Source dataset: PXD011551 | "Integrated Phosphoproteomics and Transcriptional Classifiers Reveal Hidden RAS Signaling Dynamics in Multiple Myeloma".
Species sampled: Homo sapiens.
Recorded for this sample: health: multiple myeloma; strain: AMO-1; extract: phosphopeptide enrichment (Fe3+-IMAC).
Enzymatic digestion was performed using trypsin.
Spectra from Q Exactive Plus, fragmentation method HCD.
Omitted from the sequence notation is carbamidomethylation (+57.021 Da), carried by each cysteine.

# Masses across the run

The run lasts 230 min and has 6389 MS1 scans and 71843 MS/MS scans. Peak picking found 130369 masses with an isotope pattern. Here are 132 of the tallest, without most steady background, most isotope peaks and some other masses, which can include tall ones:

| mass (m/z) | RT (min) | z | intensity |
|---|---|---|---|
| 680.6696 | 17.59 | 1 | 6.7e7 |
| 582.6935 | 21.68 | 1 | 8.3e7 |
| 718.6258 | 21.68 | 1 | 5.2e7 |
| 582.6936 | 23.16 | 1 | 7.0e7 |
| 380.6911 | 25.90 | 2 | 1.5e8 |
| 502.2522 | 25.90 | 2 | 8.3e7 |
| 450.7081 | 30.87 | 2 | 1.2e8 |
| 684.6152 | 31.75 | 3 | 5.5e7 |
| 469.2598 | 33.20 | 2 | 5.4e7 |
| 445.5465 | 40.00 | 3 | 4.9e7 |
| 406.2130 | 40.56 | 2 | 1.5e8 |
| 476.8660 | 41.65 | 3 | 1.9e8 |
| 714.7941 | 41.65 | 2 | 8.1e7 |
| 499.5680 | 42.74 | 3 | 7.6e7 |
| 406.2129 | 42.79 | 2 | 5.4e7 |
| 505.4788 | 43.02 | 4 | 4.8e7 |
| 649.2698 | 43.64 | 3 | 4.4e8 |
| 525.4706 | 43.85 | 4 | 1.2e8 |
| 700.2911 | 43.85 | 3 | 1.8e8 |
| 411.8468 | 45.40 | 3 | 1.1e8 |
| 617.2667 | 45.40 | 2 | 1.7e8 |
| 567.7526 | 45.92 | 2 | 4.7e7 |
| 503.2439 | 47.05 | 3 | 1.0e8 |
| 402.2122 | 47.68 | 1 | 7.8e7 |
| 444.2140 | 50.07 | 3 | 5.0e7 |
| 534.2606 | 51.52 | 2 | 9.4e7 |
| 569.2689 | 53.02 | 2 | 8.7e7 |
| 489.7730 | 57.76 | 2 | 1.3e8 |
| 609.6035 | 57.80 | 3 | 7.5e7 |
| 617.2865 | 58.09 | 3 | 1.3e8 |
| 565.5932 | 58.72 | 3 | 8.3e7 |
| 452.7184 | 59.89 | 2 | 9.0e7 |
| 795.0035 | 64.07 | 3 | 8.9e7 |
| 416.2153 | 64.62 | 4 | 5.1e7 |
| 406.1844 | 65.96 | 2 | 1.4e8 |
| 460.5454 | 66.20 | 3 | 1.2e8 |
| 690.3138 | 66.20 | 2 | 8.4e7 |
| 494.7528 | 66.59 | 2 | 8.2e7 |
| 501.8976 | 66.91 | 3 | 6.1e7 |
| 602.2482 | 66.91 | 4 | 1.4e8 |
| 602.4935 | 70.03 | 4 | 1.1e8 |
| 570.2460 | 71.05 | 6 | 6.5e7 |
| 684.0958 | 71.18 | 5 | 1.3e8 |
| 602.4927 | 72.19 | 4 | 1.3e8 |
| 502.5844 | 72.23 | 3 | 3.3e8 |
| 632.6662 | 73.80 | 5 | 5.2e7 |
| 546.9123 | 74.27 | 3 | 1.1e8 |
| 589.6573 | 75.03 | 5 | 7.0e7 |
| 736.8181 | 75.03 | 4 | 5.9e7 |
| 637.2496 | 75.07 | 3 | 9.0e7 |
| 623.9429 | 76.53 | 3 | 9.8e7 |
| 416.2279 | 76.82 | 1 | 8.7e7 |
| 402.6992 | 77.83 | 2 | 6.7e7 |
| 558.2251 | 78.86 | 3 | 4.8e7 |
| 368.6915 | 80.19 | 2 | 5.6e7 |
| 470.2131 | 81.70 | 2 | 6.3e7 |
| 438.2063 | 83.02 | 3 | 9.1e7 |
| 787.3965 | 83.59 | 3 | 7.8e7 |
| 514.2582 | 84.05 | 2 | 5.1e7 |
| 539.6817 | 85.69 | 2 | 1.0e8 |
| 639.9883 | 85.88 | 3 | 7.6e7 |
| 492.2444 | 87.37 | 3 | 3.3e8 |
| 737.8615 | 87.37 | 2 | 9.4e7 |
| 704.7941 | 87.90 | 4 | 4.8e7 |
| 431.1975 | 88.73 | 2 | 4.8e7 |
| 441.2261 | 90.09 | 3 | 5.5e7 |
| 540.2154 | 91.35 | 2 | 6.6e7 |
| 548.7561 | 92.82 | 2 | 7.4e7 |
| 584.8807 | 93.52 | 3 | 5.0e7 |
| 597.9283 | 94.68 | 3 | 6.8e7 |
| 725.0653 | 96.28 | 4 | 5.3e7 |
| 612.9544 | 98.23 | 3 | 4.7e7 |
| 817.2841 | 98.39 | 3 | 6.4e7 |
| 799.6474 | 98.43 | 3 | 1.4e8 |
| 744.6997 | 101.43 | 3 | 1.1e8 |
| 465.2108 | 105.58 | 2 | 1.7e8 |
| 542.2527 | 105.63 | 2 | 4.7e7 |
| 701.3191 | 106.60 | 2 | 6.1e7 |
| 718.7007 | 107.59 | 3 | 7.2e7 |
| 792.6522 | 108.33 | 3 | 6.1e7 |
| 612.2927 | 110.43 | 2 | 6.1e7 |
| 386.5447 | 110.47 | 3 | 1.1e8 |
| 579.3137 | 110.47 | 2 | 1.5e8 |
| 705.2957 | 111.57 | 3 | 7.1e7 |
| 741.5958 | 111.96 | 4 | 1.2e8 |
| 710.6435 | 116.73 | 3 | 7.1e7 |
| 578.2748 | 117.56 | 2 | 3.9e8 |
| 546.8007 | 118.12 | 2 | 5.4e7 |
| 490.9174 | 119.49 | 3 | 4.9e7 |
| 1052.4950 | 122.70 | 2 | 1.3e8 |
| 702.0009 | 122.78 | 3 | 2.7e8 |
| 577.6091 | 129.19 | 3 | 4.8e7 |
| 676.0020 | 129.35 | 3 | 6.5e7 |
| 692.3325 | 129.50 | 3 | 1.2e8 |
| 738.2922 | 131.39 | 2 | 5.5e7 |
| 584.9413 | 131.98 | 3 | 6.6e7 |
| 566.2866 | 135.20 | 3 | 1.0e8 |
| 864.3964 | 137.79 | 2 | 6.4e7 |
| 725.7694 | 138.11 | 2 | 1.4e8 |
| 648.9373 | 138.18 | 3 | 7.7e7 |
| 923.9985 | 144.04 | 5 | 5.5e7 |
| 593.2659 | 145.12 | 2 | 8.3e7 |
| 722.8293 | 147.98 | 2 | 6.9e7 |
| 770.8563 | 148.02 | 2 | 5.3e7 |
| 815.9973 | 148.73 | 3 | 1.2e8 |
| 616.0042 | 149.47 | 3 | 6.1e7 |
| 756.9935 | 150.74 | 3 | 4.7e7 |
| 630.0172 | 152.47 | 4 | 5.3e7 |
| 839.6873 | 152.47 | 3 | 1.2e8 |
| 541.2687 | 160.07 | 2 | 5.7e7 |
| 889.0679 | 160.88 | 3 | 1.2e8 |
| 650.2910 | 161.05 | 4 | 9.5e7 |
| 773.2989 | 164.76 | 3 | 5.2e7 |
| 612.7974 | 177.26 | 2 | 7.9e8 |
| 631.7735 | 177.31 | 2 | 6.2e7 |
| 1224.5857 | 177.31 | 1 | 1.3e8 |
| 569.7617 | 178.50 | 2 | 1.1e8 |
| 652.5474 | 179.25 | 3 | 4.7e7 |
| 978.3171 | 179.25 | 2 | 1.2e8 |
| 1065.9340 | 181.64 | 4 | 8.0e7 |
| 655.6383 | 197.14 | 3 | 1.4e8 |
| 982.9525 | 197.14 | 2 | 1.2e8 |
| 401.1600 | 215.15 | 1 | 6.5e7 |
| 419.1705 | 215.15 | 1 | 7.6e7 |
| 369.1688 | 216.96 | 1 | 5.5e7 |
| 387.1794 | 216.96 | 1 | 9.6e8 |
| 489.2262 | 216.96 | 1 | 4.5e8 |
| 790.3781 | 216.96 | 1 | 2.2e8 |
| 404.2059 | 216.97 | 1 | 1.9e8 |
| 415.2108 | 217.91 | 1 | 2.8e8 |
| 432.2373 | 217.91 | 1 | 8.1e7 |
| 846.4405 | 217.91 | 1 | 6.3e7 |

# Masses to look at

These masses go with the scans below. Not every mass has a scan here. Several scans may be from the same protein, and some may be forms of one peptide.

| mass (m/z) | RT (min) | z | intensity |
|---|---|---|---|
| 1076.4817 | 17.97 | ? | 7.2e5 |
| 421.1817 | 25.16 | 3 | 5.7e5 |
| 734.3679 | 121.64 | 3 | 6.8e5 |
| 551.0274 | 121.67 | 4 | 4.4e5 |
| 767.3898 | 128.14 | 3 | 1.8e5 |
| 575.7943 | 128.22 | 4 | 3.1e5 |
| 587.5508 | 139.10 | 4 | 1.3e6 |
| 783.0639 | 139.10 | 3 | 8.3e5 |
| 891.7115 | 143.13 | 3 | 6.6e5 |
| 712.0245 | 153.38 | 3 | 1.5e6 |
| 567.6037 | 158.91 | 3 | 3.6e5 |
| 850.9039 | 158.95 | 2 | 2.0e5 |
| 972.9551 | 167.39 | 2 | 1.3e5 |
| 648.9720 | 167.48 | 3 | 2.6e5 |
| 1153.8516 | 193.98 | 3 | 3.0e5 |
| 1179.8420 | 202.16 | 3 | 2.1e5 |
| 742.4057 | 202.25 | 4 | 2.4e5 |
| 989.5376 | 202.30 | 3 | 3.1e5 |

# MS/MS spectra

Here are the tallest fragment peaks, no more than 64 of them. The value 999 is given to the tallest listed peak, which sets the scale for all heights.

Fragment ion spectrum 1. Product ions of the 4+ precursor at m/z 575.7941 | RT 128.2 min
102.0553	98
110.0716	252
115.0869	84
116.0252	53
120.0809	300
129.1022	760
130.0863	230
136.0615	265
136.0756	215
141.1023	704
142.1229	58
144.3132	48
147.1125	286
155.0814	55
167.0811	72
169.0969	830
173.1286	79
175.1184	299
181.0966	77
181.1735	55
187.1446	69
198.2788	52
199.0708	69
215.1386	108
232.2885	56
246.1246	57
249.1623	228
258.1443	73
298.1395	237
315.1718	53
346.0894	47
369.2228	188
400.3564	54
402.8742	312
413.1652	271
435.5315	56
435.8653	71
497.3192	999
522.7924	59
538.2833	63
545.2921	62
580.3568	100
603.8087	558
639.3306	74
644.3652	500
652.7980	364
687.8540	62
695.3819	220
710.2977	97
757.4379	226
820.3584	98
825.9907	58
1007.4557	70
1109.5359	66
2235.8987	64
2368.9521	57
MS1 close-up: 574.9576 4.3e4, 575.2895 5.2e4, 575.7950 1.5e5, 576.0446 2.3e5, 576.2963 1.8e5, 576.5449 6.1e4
Annotation: immonium E (102.06), y1-H2O (129.10), y1-NH3 (130.09), y1 (147.11), y4^2+ (249.16), int PAE (298.14), int PAED (413.17), y11^3+ (435.53), y11^3+ iso1 (435.87), y4 (497.32), y5-H3PO4 (580.36), y11-H3PO4^2+ (603.81), y12-H3PO4^2+ (639.33), b6 (644.37), y11^2+ (652.80), y13-H3PO4^2+ (687.85), y6-H3PO4 (695.38), b7 (757.44), y8 (1007.46)
Best hit: VKESSIIAPAPAEDVDT(ph)PPRK - 99%

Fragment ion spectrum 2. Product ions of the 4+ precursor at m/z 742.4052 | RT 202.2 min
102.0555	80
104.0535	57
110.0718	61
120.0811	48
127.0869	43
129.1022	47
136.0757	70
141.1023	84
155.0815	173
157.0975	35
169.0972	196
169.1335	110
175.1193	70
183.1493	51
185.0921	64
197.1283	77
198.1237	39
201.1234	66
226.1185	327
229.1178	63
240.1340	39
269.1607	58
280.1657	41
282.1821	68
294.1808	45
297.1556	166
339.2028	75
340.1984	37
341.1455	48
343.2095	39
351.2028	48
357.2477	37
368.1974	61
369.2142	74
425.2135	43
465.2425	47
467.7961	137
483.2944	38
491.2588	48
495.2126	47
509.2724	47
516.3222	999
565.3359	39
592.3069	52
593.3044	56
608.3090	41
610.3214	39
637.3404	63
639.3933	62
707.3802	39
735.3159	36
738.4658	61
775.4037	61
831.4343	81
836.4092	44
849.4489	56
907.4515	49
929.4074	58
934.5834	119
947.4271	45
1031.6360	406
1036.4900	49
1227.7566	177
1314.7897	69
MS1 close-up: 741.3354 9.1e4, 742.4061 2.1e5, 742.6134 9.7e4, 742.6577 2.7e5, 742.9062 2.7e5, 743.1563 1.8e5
Annotation: immonium H (110.07), int PG-CO (127.09), int PA-CO (141.10), int PG (155.08), int SP-CO (157.10), int PA (169.10), int PV-CO (169.13), y1 (175.12), int SP (185.09), int PV (197.13), int LS (201.12), int APG (226.12), int PAA (240.13), int PAL (282.18), int PVP (294.18), int AAPG (297.16), int PLQ (339.20), int PALS (369.21), int PGAAAG (425.21), int PAAPGA (465.24), y8^2+ (467.80), b5-H3PO4 (509.27), y9^2+ (516.32), int PALSPV (565.34), b6-H3PO4 (610.32), y5 (639.39), y6 (738.47), b9-H3PO4 (849.45), b9-H2O (929.41), y8 (934.58), b9 (947.43), y9 (1031.64), y11 (1227.76), y12 (1314.79)
Best hit: TS(ph)PLQTPAAPGAAAGPALSPVPPVVHLTLR - 65% or TSPLQT(ph)PAAPGAAAGPALSPVPPVVHLTLR - 15% or T(ph)SPLQTPAAPGAAAGPALSPVPPVVHLTLR - 5%
The doubt is over which residue is modified.

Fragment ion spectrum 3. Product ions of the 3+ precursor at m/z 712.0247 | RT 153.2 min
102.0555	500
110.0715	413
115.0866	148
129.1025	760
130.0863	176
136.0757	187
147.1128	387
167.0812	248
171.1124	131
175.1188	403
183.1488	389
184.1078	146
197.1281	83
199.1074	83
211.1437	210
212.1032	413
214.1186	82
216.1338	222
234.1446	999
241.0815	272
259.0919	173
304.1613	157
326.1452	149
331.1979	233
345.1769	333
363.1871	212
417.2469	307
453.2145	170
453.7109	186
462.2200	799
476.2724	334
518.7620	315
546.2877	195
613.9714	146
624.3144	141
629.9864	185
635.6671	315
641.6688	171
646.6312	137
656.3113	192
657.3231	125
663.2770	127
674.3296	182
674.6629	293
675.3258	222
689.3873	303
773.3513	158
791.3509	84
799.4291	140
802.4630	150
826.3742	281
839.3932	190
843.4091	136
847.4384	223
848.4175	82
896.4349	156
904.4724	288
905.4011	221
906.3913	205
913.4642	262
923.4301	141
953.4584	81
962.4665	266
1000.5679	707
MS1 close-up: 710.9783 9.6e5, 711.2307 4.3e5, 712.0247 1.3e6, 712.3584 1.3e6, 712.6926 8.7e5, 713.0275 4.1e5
Annotation: immonium E (102.06), y1-H2O (129.10), y1-NH3 (130.09), y1 (147.11), a2 (183.15), b2 (211.14), y2-H2O (216.13), y2 (234.14), int PNN (326.15), y3-H2O (345.18), y3 (363.19), y4 (476.27), b10-H3PO4^2+ (518.76), int PNNSSR (656.31), y12-H2O^2+ (674.33), y6 (689.39), y15-H3PO4^2+ (799.43), y7 (802.46), y15^2+ (848.42), y16-H2O^2+ (896.43), y17-H3PO4^2+ (913.46), y17-H2O^2+ (953.46), y17^2+ (962.47), y9 (1000.57)
Best hit: LPNNSSRPST(ph)PTINVLESK - 50% or LPNNSSRPS(ph)TPTINVLESK - 25% or LPNNS(ph)SRPSTPTINVLESK - 10% or LPNNSS(ph)RPSTPTINVLESK - 10%
The doubt is over which residue is modified.

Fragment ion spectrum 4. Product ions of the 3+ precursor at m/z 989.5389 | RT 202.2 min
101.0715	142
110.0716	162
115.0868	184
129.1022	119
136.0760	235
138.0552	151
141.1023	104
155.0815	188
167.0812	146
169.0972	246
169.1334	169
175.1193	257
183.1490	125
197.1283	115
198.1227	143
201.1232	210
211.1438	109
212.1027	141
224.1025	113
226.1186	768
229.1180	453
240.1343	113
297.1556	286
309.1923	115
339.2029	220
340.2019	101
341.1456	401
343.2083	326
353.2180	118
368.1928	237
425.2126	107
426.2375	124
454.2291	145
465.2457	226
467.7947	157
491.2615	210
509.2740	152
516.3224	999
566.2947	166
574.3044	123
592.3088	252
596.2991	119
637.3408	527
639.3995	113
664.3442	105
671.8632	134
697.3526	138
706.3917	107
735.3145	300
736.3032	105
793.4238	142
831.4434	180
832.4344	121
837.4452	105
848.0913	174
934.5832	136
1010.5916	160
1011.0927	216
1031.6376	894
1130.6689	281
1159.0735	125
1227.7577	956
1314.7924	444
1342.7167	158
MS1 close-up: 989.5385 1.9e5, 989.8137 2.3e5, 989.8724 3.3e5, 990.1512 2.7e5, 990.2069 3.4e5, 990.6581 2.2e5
Annotation: immonium Q (101.07), immonium H (110.07), y1 (175.12), int APG (226.12), int PAA (240.13), int AAPG (297.16), int PLQ (339.20), int PGAAA (368.19), int PGAAAG (425.21), int PAAPGA (465.25), y8^2+ (467.79), b5-H3PO4 (509.27), y9^2+ (516.32), y5 (639.40), y8 (934.58), y21^2+ (1010.59), y21^2+ iso1 (1011.09), y9 (1031.64), y11 (1227.76), y12 (1314.79)
Best hit: TS(ph)PLQTPAAPGAAAGPALSPVPPVVHLTLR - 60% or TSPLQT(ph)PAAPGAAAGPALSPVPPVVHLTLR - 15% or T(ph)SPLQTPAAPGAAAGPALSPVPPVVHLTLR - 10%
The doubt is over which residue is modified.

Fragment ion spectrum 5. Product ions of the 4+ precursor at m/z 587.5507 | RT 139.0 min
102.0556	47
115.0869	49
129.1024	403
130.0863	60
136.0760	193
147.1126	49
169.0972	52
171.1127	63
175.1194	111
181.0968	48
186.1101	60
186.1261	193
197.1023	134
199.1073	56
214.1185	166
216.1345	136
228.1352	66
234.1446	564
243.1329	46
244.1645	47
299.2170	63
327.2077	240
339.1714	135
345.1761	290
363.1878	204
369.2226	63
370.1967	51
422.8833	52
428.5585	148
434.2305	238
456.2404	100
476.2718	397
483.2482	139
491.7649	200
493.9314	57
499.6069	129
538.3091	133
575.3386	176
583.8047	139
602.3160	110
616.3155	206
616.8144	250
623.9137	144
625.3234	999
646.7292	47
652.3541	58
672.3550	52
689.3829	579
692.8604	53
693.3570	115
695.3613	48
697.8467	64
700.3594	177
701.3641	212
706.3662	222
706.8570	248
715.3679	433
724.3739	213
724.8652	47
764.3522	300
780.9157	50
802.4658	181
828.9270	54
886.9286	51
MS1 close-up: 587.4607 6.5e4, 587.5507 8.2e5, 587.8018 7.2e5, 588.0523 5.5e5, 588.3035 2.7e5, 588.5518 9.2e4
Annotation: immonium E (102.06), y1-H2O (129.10), y1-NH3 (130.09), y1 (147.11), int PT-CO (171.11), int PT-H2O (181.10), b2-NH3 (197.10), int PT (199.11), int NV (214.12), y2-H2O (216.13), int IN (228.14), y2 (234.14), int LE (243.13), a3 (299.22), y3-H2O (345.18), y3 (363.19), b7^2+ (370.20), y4 (476.27), b9-NH3^2+ (483.25), b9^2+ (491.76), b5 (538.31), y5 (575.34), b11^2+ (583.80), b12-H3PO4^2+ (625.32), b6 (652.35), y6-NH3 (672.36), y6 (689.38), b14-H3PO4^2+ (724.37), b14-H2O^2+ (764.35), b15-H3PO4^2+ (780.92), y7 (802.47), b16^2+ (886.93)
Best hit: GRLPNNSSRPST(ph)PTINVLESK - 95%

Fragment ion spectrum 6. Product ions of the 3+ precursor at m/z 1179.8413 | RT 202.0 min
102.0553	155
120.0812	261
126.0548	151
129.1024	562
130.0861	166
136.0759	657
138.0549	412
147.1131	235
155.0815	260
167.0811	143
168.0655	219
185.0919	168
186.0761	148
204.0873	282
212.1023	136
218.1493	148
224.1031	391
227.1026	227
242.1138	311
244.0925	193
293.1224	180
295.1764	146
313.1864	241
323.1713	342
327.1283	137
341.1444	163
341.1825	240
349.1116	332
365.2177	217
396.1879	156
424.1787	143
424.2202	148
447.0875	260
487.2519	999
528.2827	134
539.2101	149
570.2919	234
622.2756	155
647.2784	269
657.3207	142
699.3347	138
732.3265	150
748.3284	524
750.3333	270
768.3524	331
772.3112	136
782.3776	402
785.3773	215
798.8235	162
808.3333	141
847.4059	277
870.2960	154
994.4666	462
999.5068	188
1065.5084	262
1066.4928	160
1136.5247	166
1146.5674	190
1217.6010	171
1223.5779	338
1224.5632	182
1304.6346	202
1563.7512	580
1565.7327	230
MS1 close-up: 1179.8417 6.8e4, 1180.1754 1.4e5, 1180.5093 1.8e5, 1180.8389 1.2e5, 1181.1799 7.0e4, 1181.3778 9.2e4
Annotation: immonium E (102.06), immonium F (120.08), y1-H2O (129.10), y1-NH3 (130.09), immonium Y (136.08), y1 (147.11), y2 (218.15), int GDA (244.09), y3 (365.22), y4 (528.28), y5 (657.32), b7 (699.33), b8-H3PO4 (768.35), y6 (785.38), y8 (999.51), y9 (1146.57), y10 (1217.60), y11 (1304.63)
Best hit: KTPEGDAS(ph)PST(ph)PEENETTTTSAFTIQEYFAK - 25% or KTPEGDAS(ph)PS(ph)TPEENETTTTSAFTIQEYFAK - 15% or KTPEGDAS(ph)PSTPEENETT(ph)TTSAFTIQEYFAK - 10% or KTPEGDAS(ph)PSTPEENETTT(ph)TSAFTIQEYFAK - 10%
The doubt is over which residue is modified.

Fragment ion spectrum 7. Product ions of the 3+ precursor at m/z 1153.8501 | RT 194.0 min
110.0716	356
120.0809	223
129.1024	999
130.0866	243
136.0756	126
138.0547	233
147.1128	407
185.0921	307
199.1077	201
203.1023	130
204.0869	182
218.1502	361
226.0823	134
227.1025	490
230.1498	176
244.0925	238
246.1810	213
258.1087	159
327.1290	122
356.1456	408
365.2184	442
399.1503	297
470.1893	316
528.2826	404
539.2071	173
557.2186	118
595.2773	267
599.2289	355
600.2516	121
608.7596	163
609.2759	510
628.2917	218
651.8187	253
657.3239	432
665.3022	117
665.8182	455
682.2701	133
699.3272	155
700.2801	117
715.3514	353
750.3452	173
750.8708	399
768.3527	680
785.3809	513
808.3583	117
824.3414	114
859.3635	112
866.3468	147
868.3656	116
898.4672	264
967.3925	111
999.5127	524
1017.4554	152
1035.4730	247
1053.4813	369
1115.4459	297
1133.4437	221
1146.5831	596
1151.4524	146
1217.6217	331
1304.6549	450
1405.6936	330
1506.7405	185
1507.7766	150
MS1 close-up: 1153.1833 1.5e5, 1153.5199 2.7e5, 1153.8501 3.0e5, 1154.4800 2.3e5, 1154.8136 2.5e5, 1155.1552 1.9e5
Annotation: immonium F (120.08), y1-H2O (129.10), y1-NH3 (130.09), immonium Y (136.08), y1 (147.11), int PS (185.09), int TP (199.11), int TT (203.10), y2 (218.15), int EN-H2O (226.08), int PE (227.10), b2 (230.15), int EN (244.09), int QE (258.11), int PEE (356.15), y3 (365.22), int PEGD (399.15), int PEEN (470.19), y4 (528.28), int PEENE (599.23), b6 (628.29), y5 (657.32), b7 (699.33), int PEENET (700.28), b8-H3PO4 (768.35), y6 (785.38), b16-H2O^2+ (866.35), y7 (898.47), b18-H2O^2+ (967.39), y8 (999.51), b11-H3PO4 (1053.48), b11-H2O (1133.44), y9 (1146.58), b11 (1151.45), y10 (1217.62), y11 (1304.65), y12 (1405.69), y13 (1506.74)
Best hit: KTPEGDAS(ph)PSTPEENETTTTSAFTIQEYFAK at M+2 - 90%

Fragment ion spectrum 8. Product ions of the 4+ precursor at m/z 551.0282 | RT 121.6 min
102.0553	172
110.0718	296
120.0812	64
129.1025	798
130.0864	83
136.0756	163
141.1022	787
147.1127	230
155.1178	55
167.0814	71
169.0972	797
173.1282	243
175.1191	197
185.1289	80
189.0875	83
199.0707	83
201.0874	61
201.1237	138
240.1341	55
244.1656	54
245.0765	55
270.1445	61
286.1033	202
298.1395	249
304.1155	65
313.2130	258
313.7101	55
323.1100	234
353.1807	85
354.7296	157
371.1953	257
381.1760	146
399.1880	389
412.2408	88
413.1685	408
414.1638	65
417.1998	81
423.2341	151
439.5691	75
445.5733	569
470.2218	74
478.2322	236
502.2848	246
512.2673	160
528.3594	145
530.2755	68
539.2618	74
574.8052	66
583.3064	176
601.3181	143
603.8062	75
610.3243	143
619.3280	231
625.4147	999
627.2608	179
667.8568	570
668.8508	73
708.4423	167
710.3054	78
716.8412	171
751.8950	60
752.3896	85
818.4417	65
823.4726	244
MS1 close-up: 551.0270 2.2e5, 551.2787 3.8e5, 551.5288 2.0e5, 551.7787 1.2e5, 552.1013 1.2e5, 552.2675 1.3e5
Annotation: a1 (102.06), y1-H2O (129.10), y1-NH3 (130.09), int AP-CO (141.10), y1 (147.11), int AP (169.10), int SI-CO (173.13), int IA (185.13), a2 (189.09), b2-H2O (199.07), int AE (201.09), int SI (201.12), int APA (240.13), int ED (245.08), b3-H2O (286.10), int PAE (298.14), b3 (304.12), y5^2+ (313.21), y6-H3PO4^2+ (354.73), b4-H2O (399.19), y7-H3PO4^2+ (412.24), int PAED (413.17), b4 (417.20), y12^3+ (478.23), a5 (502.28), b5-H2O (512.27), y4 (528.36), b5 (530.28), b6-H2O (583.31), b6 (601.32), y11-H3PO4^2+ (619.33), y5 (625.41), int PAEDVD (627.26), y12-H3PO4^2+ (667.86), y6-H3PO4 (708.44), y12^2+ (716.84), y14-H3PO4^2+ (751.90), y7-H3PO4 (823.47)
Best hit: ESSIIAPAPAEDVDT(ph)PPRKK - 99%

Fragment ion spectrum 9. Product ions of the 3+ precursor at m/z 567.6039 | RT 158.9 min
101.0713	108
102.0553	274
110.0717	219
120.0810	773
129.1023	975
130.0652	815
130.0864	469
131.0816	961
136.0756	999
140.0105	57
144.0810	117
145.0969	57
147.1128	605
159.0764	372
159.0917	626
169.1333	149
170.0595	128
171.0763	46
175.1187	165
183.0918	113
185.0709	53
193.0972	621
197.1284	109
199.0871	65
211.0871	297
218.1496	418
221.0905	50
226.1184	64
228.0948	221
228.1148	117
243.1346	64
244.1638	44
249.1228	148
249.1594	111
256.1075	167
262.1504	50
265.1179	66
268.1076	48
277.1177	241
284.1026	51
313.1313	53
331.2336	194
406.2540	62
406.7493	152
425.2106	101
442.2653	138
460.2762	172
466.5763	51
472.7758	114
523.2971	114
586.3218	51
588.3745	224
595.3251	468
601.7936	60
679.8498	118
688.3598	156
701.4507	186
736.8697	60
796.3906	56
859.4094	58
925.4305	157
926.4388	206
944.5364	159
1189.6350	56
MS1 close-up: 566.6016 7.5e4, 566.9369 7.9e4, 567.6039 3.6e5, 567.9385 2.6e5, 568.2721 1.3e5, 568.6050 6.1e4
Annotation: immonium Q (101.07), immonium E (102.06), y1-H2O (129.10), y1-NH3 (130.09), a2 (131.08), y1 (147.11), b2 (159.08), immonium W (159.09), y2 (218.15), b3-H3PO4 (228.09), int EI (243.13), y3 (331.23), y7-H2O^2+ (406.25), y7-NH3^2+ (406.75), y4-H2O (442.27), y4 (460.28), y8^2+ (472.78), y9^2+ (523.30), y11-H2O^2+ (586.32), y5 (588.37), y11^2+ (595.33), y12-NH3^2+ (679.85), y12^2+ (688.36), y6 (701.45), y8 (944.54), y11 (1189.64)
Best hit: SAS(ph)WGSTDQLKEIAK - 85% or S(ph)ASWGSTDQLKEIAK - 15%
The doubt is over which residue is modified.

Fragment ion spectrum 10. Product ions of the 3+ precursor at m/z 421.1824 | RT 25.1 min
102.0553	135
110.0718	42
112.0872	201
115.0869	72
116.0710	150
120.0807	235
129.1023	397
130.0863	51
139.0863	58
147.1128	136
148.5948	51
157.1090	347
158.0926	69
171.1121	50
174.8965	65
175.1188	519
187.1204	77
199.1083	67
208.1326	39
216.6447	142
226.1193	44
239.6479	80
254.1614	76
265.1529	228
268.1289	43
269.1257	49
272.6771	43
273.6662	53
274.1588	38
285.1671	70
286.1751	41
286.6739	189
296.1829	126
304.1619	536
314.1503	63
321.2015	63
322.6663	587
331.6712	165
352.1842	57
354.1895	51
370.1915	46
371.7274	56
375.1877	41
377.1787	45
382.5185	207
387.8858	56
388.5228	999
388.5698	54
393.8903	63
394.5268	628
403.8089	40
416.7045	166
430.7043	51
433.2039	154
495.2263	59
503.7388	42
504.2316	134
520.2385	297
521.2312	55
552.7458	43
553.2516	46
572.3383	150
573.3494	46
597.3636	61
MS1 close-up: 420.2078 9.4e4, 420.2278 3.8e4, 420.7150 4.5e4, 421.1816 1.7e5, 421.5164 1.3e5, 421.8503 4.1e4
Annotation: immonium E (102.06), immonium R-NH3 (112.09), immonium F (120.08), b2-NH3^2+ (148.59), b2^2+ (157.11), y1-NH3 (158.09), y1 (175.12), b4-H3PO4^2+ (265.15), b2-NH3 (296.18), y2 (304.16), b5-H3PO4^2+ (322.67), precursor-H3PO4^3+ (388.52), b7-H3PO4^2+ (430.70), y3 (433.20), b8-H3PO4^2+ (495.23), y8-H3PO4^2+ (504.23), y4 (520.24)
Best hit: RRFS(ph)DSEER - 98%

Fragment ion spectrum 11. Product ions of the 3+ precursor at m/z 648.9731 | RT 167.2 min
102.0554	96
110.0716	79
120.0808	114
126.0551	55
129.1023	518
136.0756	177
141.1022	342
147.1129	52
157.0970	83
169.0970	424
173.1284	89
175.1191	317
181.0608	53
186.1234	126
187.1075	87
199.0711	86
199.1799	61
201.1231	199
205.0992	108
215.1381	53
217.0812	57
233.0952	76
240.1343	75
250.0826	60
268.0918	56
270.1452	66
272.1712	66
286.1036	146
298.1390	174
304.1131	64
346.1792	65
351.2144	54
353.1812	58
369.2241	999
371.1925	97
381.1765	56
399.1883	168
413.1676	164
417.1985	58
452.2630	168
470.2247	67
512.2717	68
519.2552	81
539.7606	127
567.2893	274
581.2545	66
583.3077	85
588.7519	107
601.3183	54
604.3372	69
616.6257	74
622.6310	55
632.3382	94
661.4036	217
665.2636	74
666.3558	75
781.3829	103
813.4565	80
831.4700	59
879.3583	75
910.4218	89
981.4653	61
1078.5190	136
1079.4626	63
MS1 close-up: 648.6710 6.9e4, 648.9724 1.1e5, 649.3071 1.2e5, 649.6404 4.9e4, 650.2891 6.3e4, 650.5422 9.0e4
Compared with scan 8, the neutral mass is about 256.19 Da lighter. Shared peaks include scan 8's b3, b4 and b6. Shifted by that mass, divided by the ion's charge: scan 8's y4 to 272.17 (y2 here), y5 to 369.22 (y3 here), y12^2+ to 588.75 (y10^2+ here).
Annotation: a1 (102.06), int AP-CO (141.10), int AP (169.10), int SI-CO (173.13), y1 (175.12), b2-H2O (199.07), int SI (201.12), b2 (217.08), int APA (240.13), y2 (272.17), b3-H2O (286.10), int PAE (298.14), b3 (304.11), y3-H2O (351.21), y3 (369.22), b4-H2O (399.19), int PAED (413.17), b4 (417.20), y4-H3PO4 (452.26), b5-H2O (512.27), y10-H3PO4^2+ (539.76), y5-H3PO4 (567.29), int PAPAED (581.25), b6-H2O (583.31), y10^2+ (588.75), b6 (601.32), y5 (665.26), y6-H3PO4 (666.36), y7-H3PO4 (781.38), y7 (879.36), y8-H3PO4 (910.42), y9-H3PO4 (981.47), y10-H3PO4 (1078.52)
Best hit: ESSIIAPAPAEDVDT(ph)PPR - 99%

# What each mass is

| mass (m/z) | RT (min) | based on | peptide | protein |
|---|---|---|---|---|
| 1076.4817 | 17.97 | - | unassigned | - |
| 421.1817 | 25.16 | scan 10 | RRFS(ph)DSEER | N4BP1 |
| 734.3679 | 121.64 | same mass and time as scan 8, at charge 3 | ESSIIAPAPAEDVDT(ph)PPRKK | EZH2 |
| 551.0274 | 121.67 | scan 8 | ESSIIAPAPAEDVDT(ph)PPRKK | EZH2 |
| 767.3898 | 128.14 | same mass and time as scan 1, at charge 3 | VKESSIIAPAPAEDVDT(ph)PPRK | EZH2 |
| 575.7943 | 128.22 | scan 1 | VKESSIIAPAPAEDVDT(ph)PPRK | EZH2 |
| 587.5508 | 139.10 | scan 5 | GRLPNNSSRPST(ph)PTINVLESK | EZH2 |
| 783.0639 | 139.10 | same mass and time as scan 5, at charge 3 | GRLPNNSSRPST(ph)PTINVLESK | EZH2 |
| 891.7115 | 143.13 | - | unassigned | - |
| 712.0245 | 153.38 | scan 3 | LPNNSSRPST(ph)PTINVLESK (site uncertain) | EZH2 |
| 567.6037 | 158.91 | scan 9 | SAS(ph)WGSTDQLKEIAK (site uncertain) | FAM117B |
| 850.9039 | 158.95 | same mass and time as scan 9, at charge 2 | SAS(ph)WGSTDQLKEIAK (site uncertain) | FAM117B |
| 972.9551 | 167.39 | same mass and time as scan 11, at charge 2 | ESSIIAPAPAEDVDT(ph)PPR | EZH2 |
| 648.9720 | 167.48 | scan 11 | ESSIIAPAPAEDVDT(ph)PPR | EZH2 |
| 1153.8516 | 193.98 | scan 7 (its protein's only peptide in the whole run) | KTPEGDAS(ph)PSTPEENETTTTSAFTIQEYFAK at M+2 | PINX1 (rests on one peptide) |
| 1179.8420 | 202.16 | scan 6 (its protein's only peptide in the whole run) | KTPEGDAS(ph)PST(ph)PEENETTTTSAFTIQEYFAK (only a guess) | PINX1, if the peptide is right (rests on one peptide) |
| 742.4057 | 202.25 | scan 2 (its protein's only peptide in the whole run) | TS(ph)PLQTPAAPGAAAGPALSPVPPVVHLTLR (site uncertain) | BCL2 (rests on one peptide) |
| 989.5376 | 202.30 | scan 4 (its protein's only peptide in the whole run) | TS(ph)PLQTPAAPGAAAGPALSPVPPVVHLTLR (site uncertain) | BCL2 (rests on one peptide) |

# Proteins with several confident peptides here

- Scans 1, 3, 5, 8 and 11: 5 peptides of Histone-lysine N-methyltransferase EZH2 (EZH2, Q15910). These scans cover residues 356-376 and 471-492 of its 746 residues.